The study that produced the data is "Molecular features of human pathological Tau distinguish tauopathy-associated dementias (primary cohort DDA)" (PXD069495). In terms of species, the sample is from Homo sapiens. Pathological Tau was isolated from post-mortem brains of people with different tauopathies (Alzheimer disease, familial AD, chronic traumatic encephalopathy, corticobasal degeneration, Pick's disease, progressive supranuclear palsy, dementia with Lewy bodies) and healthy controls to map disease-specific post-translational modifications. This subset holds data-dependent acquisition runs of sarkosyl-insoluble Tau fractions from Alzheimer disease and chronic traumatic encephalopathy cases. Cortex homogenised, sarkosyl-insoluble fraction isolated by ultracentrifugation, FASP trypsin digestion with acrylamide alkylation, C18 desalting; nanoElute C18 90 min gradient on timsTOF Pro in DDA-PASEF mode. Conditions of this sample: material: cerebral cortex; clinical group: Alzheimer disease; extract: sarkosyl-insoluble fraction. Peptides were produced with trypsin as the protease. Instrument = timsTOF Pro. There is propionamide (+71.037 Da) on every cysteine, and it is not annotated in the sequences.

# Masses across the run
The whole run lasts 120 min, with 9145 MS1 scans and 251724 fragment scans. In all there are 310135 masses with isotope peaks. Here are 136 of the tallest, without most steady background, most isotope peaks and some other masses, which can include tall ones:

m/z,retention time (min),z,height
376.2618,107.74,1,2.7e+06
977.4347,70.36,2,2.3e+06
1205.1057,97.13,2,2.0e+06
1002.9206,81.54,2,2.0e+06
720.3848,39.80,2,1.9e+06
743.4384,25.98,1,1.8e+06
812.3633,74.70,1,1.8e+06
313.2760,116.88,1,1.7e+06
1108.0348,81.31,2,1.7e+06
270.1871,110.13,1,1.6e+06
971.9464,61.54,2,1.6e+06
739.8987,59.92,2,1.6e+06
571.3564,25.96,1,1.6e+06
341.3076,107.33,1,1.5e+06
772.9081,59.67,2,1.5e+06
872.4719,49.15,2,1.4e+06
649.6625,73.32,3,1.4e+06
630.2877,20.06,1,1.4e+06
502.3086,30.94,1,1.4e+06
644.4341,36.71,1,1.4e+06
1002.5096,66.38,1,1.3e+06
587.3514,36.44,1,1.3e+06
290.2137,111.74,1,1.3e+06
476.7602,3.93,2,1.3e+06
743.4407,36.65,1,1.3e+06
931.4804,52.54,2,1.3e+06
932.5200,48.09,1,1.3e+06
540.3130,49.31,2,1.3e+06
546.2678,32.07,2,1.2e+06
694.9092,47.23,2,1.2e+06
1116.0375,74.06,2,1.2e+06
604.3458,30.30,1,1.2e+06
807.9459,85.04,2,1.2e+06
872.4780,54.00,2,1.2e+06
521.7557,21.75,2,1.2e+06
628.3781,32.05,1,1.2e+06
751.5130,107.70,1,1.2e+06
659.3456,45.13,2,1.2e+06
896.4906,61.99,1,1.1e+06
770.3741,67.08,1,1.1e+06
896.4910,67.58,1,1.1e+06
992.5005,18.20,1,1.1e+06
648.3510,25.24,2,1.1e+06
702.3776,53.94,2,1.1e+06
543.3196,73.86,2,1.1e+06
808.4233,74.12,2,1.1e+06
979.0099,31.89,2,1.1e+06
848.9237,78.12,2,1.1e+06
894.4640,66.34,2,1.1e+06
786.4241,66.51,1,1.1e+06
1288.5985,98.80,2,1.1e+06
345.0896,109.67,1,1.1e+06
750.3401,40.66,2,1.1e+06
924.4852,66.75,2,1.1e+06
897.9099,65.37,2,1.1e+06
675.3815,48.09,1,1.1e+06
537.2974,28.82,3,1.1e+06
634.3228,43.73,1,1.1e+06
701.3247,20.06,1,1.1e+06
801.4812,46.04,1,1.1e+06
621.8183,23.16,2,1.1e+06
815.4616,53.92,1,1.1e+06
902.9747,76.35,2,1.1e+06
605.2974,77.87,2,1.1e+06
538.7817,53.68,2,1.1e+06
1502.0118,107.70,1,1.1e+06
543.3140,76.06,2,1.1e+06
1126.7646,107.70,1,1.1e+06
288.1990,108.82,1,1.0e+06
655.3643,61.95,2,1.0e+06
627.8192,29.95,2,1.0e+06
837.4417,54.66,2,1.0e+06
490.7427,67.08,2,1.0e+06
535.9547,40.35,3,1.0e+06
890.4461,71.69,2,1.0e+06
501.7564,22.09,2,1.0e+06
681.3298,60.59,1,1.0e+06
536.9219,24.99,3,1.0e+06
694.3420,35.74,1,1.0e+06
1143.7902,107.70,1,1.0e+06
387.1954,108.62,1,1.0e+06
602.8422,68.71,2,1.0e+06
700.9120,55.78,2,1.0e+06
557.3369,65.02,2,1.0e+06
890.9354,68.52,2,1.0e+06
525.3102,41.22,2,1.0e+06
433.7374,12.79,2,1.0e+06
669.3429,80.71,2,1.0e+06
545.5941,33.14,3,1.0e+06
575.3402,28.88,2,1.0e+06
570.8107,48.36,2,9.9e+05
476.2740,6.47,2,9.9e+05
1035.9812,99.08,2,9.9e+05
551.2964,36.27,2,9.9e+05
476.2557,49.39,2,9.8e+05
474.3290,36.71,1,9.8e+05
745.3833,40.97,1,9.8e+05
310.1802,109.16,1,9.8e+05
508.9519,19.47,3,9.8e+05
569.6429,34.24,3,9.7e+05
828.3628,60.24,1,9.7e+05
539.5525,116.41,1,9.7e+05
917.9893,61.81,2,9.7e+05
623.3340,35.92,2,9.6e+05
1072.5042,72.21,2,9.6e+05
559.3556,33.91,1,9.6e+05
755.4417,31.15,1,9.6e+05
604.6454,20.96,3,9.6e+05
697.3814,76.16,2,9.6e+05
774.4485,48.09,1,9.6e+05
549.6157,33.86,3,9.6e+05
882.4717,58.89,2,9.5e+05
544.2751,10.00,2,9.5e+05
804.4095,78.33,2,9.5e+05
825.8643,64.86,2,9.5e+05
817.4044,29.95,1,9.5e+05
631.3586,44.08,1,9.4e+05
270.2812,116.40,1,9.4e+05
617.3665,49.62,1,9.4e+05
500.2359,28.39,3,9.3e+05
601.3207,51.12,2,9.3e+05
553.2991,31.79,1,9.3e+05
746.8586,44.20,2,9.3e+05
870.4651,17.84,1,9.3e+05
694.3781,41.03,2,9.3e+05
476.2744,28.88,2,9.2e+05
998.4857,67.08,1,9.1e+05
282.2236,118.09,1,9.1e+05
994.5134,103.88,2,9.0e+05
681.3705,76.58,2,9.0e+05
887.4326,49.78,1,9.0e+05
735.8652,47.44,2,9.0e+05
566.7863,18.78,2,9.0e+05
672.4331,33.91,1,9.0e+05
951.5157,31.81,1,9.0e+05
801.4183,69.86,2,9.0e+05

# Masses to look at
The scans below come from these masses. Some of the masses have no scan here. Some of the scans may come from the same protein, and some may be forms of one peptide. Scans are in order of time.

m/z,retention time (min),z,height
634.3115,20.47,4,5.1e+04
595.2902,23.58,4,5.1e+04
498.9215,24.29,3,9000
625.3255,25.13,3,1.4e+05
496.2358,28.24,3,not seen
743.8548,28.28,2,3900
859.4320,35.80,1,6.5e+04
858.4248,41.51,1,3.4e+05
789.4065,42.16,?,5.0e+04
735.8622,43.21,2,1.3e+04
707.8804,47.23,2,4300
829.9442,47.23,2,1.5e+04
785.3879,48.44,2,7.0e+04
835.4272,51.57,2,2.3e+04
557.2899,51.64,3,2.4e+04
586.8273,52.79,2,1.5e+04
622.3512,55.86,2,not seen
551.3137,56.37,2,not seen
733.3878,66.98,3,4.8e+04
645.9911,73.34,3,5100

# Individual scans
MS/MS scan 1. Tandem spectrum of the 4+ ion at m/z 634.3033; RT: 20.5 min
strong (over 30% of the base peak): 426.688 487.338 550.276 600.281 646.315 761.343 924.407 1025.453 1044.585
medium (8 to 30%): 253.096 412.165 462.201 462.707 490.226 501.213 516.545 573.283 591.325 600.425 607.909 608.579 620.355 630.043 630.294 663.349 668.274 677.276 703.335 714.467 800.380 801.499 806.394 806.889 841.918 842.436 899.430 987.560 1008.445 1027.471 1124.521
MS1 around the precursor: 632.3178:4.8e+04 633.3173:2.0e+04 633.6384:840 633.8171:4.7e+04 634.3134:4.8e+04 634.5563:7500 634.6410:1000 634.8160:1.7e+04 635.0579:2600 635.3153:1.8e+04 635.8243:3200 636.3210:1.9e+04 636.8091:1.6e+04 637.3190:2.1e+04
Suggested sequence: HYEAVHDAGNDSGHGGESNLALKR, probability 0.99
Ion assignments: 487.338: y4, 600.425: y5, 714.467: y6, 801.499: y7, 987.560: y9, 1044.585: y10, 591.325: y11++, 663.349: y13++, 806.394: y16++, 841.918: y17++, 899.430: y18++, 501.213: b4, 600.281: b5, 426.688: b7++, 462.201: b8++, 677.276: b13++, 516.545: b15+++, 412.165: b3-H2O, 668.274: b13-H2O++, 630.043: prec-NH3++++, 253.096: internal HD, 630.294: prec-NH3++++ isotope, 806.889: y16++ isotope

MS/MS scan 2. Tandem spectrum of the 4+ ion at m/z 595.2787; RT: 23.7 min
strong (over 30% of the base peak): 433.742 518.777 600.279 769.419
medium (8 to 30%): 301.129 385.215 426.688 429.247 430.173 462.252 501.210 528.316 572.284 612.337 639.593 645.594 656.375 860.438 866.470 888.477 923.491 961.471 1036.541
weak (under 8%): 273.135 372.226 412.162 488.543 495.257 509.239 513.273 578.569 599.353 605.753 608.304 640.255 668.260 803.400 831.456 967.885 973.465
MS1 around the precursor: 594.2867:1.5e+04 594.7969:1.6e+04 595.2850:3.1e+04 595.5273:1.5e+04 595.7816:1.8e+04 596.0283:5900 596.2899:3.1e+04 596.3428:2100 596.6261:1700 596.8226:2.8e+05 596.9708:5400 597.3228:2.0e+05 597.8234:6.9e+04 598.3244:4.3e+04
Against scan 1, this peptide measures about 156.10 Da lighter. Recurring here: that scan's b4, b5 and b7++. Moved by the same mass, divided by the ion's charge: that scan's y9 to 831.456 (y8 here), y10 to 888.477 (y9 here), y11++ to 513.273 (y10++ here).
Suggested sequence: HYEAVHDAGNDSGHGGESNLALK, probability 0.90
Ion assignments: 831.456: y8, 888.477: y9, 513.273: y10++, 301.129: b2, 430.173: b3, 501.210: b4, 600.279: b5, 426.688: b7++, 578.569: b17+++, 967.885: b19++, 645.594: b19+++, 412.162: b3-H2O, 640.255: b12-NH3++, 273.135: a2, 572.284: a5

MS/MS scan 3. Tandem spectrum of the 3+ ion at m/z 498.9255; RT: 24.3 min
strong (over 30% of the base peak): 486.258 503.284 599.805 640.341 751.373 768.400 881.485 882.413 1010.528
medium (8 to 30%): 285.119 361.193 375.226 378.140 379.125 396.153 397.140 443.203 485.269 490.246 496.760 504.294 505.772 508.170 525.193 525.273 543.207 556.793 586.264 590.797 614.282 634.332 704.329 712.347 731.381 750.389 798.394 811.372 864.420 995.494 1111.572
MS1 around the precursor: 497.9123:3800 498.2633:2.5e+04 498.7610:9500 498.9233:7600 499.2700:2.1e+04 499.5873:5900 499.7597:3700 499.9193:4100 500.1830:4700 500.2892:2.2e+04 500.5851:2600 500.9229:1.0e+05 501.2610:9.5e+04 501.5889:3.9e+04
Suggested sequence: VT(-h2o)NSTELQHQLDK, probability 0.55; or VTNS(-h2o)TELQHQLDK, probability 0.30; or VTNST(-h2o)ELQHQLDK, probability 0.05
Ion assignments, assuming the first: 375.226: y3, 503.284: y4, 640.341: y5, 768.400: y6, 881.485: y7, 1010.528: y8, 505.772: y8++, 1111.572: y9, 599.805: y10++, 614.282: b6, 485.269: y4-H2O, 486.258: y4-NH3, 750.389: y6-H2O, 751.373: y6-NH3, 496.760: y8-H2O++, 590.797: y10-H2O++, 285.119: internal T(-h2o)NS

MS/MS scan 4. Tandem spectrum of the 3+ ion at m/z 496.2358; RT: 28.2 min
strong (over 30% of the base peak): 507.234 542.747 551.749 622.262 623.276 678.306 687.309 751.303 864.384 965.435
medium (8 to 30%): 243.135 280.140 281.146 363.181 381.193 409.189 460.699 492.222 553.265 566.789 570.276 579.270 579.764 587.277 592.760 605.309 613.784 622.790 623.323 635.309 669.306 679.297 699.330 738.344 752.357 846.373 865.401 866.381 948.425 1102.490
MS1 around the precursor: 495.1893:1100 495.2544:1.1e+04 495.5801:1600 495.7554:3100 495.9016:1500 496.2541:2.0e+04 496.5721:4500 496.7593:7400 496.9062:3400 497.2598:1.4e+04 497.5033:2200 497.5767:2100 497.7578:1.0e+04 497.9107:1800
Suggested sequence: LEAAHTLEDCASR, probability 0.99
Ion assignments: 507.234: y4, 622.262: y5, 751.303: y6, 864.384: y7, 965.435: y8, 1102.490: y9, 551.749: y9++, 587.277: y10++, 622.790: y11++, 687.309: y12++, 243.135: b2, 623.323: b6, 846.373: y7-H2O, 542.747: y9-H2O++, 613.784: y11-H2O++, 678.306: y12-H2O++, 605.309: b6-H2O, 280.140: internal AAH

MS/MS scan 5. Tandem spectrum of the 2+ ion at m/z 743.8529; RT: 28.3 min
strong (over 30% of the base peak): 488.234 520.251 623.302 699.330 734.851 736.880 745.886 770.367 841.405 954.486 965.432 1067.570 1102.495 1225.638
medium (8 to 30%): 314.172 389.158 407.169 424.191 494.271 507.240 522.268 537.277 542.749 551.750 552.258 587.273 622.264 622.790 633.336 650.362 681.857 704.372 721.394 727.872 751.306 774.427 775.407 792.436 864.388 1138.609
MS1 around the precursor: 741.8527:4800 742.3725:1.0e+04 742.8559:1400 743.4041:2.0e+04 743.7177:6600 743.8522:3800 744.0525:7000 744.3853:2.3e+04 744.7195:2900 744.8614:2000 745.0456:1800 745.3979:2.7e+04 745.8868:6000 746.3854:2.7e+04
The same neutral mass as scan 4, in a different charge state and at about the same time. The peaks in common include scan 4's y5, y6, y7, y8, y9, y9++, y10++ and y11++.
Suggested sequence: LEAAHTLEDCASR, probability 0.99
Ion assignments: 507.240: y4, 622.264: y5, 751.306: y6, 864.388: y7, 965.432: y8, 1102.495: y9, 551.750: y9++, 587.273: y10++, 622.790: y11++, 314.172: b3, 522.268: b5, 424.191: y7-NH3++, 542.749: y9-H2O++, 494.271: a5, 734.851: prec-H2O++

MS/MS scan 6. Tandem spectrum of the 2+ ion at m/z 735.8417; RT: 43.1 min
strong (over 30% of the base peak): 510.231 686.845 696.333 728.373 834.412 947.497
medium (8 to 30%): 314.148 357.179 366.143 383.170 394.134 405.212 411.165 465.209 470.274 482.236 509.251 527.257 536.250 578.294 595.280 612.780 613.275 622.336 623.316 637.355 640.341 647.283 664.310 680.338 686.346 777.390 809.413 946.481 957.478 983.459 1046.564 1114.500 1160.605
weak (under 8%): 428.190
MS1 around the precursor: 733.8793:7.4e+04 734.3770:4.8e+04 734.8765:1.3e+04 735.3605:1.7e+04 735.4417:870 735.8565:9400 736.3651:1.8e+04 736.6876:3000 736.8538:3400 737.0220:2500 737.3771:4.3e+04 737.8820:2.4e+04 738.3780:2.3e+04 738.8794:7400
Suggested sequence: VEQMCITQYER, probability 0.99
Ion assignments: 595.280: y4, 696.333: y5, 809.413: y6, 405.212: y6++, 983.459: y7, 1114.500: y8, 357.179: b3, 612.780: y9-H2O++, 613.275: y9-NH3++

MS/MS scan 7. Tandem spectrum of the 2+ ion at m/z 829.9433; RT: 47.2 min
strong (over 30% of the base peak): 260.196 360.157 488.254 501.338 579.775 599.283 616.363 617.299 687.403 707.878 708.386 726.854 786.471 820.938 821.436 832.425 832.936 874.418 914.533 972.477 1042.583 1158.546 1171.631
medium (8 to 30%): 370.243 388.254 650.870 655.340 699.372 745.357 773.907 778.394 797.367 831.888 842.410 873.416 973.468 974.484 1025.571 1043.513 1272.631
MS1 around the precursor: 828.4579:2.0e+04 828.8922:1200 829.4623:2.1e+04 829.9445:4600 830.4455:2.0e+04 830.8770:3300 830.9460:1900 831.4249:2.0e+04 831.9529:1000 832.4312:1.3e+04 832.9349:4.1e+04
Suggested sequence: LMDKEQQVADLQLK, probability 0.99
Ion assignments: 260.196: y2, 388.254: y3, 501.338: y4, 616.363: y5, 687.403: y6, 786.471: y7, 914.533: y8, 1042.583: y9, 1171.631: y10, 707.878: y12++, 360.157: b3, 488.254: b4, 617.299: b5, 745.357: b6, 873.416: b7, 972.477: b8, 1043.513: b9, 1158.546: b10, 579.775: b10++, 370.243: y3-H2O, 1025.571: y9-NH3, 699.372: y12-NH3++, 599.283: b5-H2O, 820.938: prec-H2O++, 821.436: prec-NH3++

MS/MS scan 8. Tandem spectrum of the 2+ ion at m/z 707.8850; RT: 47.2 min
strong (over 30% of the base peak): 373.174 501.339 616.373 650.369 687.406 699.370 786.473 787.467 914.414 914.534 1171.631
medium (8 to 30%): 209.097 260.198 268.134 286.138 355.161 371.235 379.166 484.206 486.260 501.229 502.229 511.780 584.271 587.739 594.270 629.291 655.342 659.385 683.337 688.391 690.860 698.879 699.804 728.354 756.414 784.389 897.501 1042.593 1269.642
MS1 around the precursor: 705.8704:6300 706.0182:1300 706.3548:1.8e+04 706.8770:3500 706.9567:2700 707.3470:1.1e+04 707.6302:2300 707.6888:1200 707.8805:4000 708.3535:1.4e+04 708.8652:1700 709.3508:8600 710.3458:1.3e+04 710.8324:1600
Compared with scan 7, the neutral mass is about 244.12 Da lighter. The two peak together, so the shorter may have broken off the longer in the ion source. Shared peaks include scan 7's y2, y4, y5, y6, y7, y8, y9 and y10. Shifted by that mass: scan 7's b5 to 373.174 (b3 here), b6 to 501.229 (b4 here), b7 to 629.291 (b5 here), b8 to 728.354 (b6 here), b10 to 914.414 (b8 here).
Suggested sequence: DKEQQVADLQLK, probability 0.99
Ion assignments: 260.198: y2, 501.339: y4, 616.373: y5, 687.406: y6, 786.473: y7, 914.534: y8, 1042.593: y9, 1171.631: y10, 650.369: y11++, 373.174: b3, 501.229: b4, 629.291: b5, 728.354: b6, 914.414: b8, 371.235: y3-NH3, 897.501: y8-NH3, 355.161: b3-H2O, 484.206: b4-NH3, 698.879: prec-H2O++, 699.370: prec-NH3++

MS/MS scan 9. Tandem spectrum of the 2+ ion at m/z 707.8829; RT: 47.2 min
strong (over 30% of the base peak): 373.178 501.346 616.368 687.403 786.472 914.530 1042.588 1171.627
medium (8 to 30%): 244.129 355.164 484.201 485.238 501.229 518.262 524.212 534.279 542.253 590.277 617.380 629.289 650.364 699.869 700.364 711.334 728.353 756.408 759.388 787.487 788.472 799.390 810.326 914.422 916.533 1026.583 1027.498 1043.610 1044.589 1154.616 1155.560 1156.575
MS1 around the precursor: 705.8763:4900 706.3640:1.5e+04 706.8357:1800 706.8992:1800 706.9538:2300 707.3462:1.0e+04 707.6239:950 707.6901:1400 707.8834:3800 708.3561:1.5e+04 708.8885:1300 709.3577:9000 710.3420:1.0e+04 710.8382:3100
The same precursor as scan 8 and at about the same time. Shared peaks include that scan's y4, y5, y6, y7, y8, y9, y10 and y11++.
Suggested sequence: DKEQQVADLQLK, probability 0.99
Ion assignments: 501.346: y4, 616.368: y5, 687.403: y6, 786.472: y7, 914.530: y8, 1042.588: y9, 1171.627: y10, 650.364: y11++, 244.129: b2, 373.178: b3, 501.229: b4, 629.289: b5, 728.353: b6, 799.390: b7, 914.422: b8, 1027.498: b9, 1155.560: b10, 1154.616: y10-NH3, 355.164: b3-H2O, 484.201: b4-NH3, 711.334: b6-NH3, 700.364: a6, 485.238: internal EQQV

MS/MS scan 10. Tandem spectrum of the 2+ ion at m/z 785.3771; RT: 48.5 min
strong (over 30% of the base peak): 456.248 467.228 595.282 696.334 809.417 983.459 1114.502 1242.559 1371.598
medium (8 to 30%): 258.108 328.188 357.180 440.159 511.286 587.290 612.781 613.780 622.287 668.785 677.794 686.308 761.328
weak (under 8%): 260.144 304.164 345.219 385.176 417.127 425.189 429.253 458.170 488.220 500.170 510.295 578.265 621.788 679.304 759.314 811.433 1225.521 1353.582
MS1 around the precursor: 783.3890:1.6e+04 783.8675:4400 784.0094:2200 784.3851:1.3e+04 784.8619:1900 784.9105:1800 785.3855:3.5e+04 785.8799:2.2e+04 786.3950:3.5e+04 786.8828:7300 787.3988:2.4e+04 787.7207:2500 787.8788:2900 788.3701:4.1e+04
Against scan 6, this peptide measures about 99.07 Da heavier. Shared peaks include scan 6's y4, y5, y6, y7 and y8. Moved by the same mass: that scan's b3 to 456.248 (b4 here).
Suggested sequence: VVEQMCITQYER, probability 0.99
Ion assignments: 304.164: y2, 467.228: y3, 595.282: y4, 696.334: y5, 809.417: y6, 983.459: y7, 1114.502: y8, 1242.559: y9, 621.788: y9++, 1371.598: y10, 686.308: y10++, 328.188: b3, 456.248: b4, 587.290: b5, 761.328: b6, 578.265: y4-NH3, 679.304: y5-NH3, 1225.521: y9-NH3, 612.781: y9-H2O++, 1353.582: y10-H2O, 677.794: y10-NH3++, 258.108: internal EQ, 357.180: internal VEQ, 488.220: internal VEQM

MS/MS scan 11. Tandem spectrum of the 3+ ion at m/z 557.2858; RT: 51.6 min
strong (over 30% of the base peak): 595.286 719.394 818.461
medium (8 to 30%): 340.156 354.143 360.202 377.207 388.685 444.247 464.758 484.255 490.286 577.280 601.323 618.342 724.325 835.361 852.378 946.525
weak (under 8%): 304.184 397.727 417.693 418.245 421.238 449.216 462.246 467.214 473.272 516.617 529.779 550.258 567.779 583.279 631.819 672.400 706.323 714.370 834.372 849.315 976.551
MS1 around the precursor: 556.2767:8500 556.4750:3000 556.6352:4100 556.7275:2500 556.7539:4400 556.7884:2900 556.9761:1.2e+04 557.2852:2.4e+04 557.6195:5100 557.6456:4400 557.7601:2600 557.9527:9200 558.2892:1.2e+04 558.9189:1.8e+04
Suggested sequence: N(deam)HTLQEQVTQLTEK, probability 0.95
Ion assignments: 377.207: y3, 490.286: y4, 618.342: y5, 719.394: y6, 360.202: y6++, 818.461: y7, 946.525: y8, 354.143: b3, 595.286: b5, 724.325: b6, 852.378: b7, 601.323: y5-NH3, 464.758: y8-H2O++, 529.779: y9-NH3++, 449.216: b4-H2O, 577.280: b5-H2O, 706.323: b6-H2O, 834.372: b7-H2O, 835.361: b7-NH3, 417.693: b7-H2O++, 444.247: internal TQLT

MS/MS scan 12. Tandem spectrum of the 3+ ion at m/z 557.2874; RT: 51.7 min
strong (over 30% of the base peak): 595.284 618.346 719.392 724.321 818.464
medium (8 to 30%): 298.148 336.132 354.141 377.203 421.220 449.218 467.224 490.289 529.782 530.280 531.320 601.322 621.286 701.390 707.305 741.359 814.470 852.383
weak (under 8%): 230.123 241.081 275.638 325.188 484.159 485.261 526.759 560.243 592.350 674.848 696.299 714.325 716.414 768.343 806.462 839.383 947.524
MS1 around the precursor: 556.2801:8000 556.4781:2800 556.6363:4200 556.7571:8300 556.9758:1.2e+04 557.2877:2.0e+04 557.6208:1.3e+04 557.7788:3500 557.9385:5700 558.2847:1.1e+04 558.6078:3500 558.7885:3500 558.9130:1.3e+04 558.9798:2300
Same precursor as scan 11 and at about the same time. The peaks in common include scan 11's b5, b6, b7, y3, y4, y5, y6 and y7.
Suggested sequence: N(deam)HTLQEQVTQLTEK, probability 0.95
Ion assignments: 377.203: y3, 490.289: y4, 618.346: y5, 719.392: y6, 818.464: y7, 354.141: b3, 467.224: b4, 595.284: b5, 298.148: b5++, 724.321: b6, 852.383: b7, 526.759: b9++, 601.322: y5-NH3, 701.390: y6-H2O, 336.132: b3-H2O, 449.218: b4-H2O, 707.305: b6-NH3

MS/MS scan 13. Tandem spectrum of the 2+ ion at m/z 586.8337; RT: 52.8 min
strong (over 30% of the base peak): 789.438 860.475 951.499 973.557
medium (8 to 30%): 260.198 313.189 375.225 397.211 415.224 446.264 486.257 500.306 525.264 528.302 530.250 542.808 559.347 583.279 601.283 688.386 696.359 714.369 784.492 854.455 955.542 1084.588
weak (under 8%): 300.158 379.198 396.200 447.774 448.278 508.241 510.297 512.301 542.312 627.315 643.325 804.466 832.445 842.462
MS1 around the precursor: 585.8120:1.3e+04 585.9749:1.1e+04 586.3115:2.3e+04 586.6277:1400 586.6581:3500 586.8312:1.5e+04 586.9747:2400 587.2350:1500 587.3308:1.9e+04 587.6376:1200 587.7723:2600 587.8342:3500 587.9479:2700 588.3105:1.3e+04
Suggested sequence: AQLATEIADIK, probability 0.99
Ion assignments: 260.198: y2, 375.225: y3, 446.264: y4, 559.347: y5, 688.386: y6, 789.438: y7, 860.475: y8, 973.557: y9, 313.189: b3, 842.462: y8-H2O, 955.542: y9-H2O, 1084.588: y10-NH3, 300.158: internal IAD

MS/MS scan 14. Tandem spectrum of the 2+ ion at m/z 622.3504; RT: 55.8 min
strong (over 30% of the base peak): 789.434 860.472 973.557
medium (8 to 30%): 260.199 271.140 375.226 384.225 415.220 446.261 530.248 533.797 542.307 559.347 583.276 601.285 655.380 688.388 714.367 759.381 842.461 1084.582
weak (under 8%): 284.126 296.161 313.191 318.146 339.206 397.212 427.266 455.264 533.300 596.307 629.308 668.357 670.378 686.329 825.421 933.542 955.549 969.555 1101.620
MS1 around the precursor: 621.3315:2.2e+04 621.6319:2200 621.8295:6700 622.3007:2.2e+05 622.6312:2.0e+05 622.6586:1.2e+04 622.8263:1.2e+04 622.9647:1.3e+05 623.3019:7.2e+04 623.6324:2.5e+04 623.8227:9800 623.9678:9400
Compared with scan 13, this peptide measures about 71.03 Da heavier. Shared peaks include scan 13's y2, y3, y4, y5, y6, y7, y8 and y9. Shifted by that mass: that scan's b3 to 384.225 (b4 here).
Suggested sequence: AAQLATEIADIK, probability 0.99
Ion assignments: 260.199: y2, 375.226: y3, 446.261: y4, 559.347: y5, 688.388: y6, 789.434: y7, 860.472: y8, 973.557: y9, 1101.620: y10, 271.140: b3, 384.225: b4, 455.264: b5, 670.378: y6-H2O, 842.461: y8-H2O, 955.549: y9-H2O, 1084.582: y10-NH3, 542.307: y10-H2O++, 427.266: a5, 415.220: internal LATE

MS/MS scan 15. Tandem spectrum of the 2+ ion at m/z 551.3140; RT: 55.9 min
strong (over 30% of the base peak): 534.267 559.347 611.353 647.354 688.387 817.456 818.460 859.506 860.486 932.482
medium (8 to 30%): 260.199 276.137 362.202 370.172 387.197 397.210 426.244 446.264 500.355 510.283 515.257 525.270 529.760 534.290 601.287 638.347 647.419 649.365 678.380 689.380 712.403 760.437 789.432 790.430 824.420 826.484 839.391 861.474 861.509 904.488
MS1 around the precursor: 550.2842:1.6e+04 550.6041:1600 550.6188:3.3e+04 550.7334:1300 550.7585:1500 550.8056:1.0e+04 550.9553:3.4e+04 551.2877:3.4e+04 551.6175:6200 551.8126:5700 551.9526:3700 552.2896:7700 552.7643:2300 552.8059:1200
Relative to scan 13, the neutral mass is about 71.04 Da lighter. Recurring here: scan 13's y2, y4, y5, y6, y7 and y8.
Suggested sequence: QLATEIADIK, probability 0.99
Ion assignments: 260.199: y2, 446.264: y4, 559.347: y5, 688.387: y6, 789.432: y7, 860.486: y8, 397.210: b4-NH3, 525.270: b5-H2O, 638.347: b6-H2O, 824.420: b8-H2O

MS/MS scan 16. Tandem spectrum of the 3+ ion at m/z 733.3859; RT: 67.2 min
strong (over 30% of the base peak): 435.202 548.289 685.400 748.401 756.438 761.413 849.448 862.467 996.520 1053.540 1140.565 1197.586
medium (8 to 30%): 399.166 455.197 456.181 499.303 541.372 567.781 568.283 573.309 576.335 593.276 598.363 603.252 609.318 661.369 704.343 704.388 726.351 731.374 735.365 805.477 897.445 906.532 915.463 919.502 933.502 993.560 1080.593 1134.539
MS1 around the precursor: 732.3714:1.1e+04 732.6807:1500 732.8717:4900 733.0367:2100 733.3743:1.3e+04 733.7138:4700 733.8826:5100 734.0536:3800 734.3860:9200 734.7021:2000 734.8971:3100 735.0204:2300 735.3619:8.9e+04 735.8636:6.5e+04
Suggested sequence: CLAIHPDMVTIATGQVAGTTK, probability 0.90
Ion assignments: 576.335: y6, 704.388: y7, 761.413: y8, 862.467: y9, 933.502: y10, 609.318: b5, 1134.539: b10-H2O, 567.781: b10-H2O++, 568.283: b10-H2O++ isotope

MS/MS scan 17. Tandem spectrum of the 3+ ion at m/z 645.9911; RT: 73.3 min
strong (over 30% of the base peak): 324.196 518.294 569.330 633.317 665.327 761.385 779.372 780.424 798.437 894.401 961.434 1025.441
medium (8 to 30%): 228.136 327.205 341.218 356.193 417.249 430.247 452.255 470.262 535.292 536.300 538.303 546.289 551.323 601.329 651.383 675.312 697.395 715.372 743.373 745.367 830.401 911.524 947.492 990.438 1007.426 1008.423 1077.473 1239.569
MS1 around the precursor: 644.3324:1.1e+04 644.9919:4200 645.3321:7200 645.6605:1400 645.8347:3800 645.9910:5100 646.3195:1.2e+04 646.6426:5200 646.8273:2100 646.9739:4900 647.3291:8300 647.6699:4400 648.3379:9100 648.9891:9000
Suggested sequence: ELVQVQTLMDNM(ox)TLER, probability 0.99
Ion assignments: 417.249: y3, 518.294: y4, 665.327: y5, 779.372: y6, 894.401: y7, 1025.441: y8, 1239.569: y10, 470.262: b4, 569.330: b5, 697.395: b6, 798.437: b7, 911.524: b8, 601.329: y5-CH4SO, 715.372: y6-CH4SO, 830.401: y7-CH4SO, 1007.426: y8-H2O, 1008.423: y8-NH3, 675.312: y11-H2O++, 324.196: b3-H2O, 452.255: b4-H2O, 551.323: b5-H2O, 780.424: b7-H2O, 228.136: internal VQ, 327.205: internal VQV, 341.218: internal LVQ, 356.193: internal QVQ

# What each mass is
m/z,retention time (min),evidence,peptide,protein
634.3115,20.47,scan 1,HYEAVHDAGNDSGHGGESNLALKR,EEA1
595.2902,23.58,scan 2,HYEAVHDAGNDSGHGGESNLALK,EEA1
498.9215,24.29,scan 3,VT(-h2o)NSTELQHQLDK (site uncertain),EEA1
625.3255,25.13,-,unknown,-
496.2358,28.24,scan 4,LEAAHTLEDCASR,KLC2
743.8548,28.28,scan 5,LEAAHTLEDCASR,KLC2
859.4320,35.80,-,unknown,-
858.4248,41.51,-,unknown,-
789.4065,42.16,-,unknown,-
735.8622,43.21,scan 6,VEQMCITQYER,PRNP
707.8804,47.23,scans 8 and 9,DKEQQVADLQLK,EEA1
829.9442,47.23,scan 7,LMDKEQQVADLQLK,EEA1
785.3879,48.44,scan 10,VVEQMCITQYER,PRNP
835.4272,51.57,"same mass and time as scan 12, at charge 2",N(deam)HTLQEQVTQLTEK,EEA1
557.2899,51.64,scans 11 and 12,N(deam)HTLQEQVTQLTEK,EEA1
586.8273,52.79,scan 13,AQLATEIADIK,EEA1
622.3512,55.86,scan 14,AAQLATEIADIK,EEA1
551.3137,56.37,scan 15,QLATEIADIK,EEA1
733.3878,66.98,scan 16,CLAIHPDMVTIATGQVAGTTK,EML2
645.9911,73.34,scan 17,ELVQVQTLMDNM(ox)TLER,EEA1

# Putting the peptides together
- Scans 1, 2, 3, 7, 8, 9, 11, 12, 13, 14, 15 and 17: 10 peptides of Early endosome antigen 1 (EEA1, Q15075). These scans cover residues 59-82, 165-176, 229-244, 448-461, 473-485 and 570-583 of its 1411 residues.
- Scans 6 and 10: 2 peptides of Major prion protein (PRNP, P04156). These scans cover residues 209-220 of its 253 residues.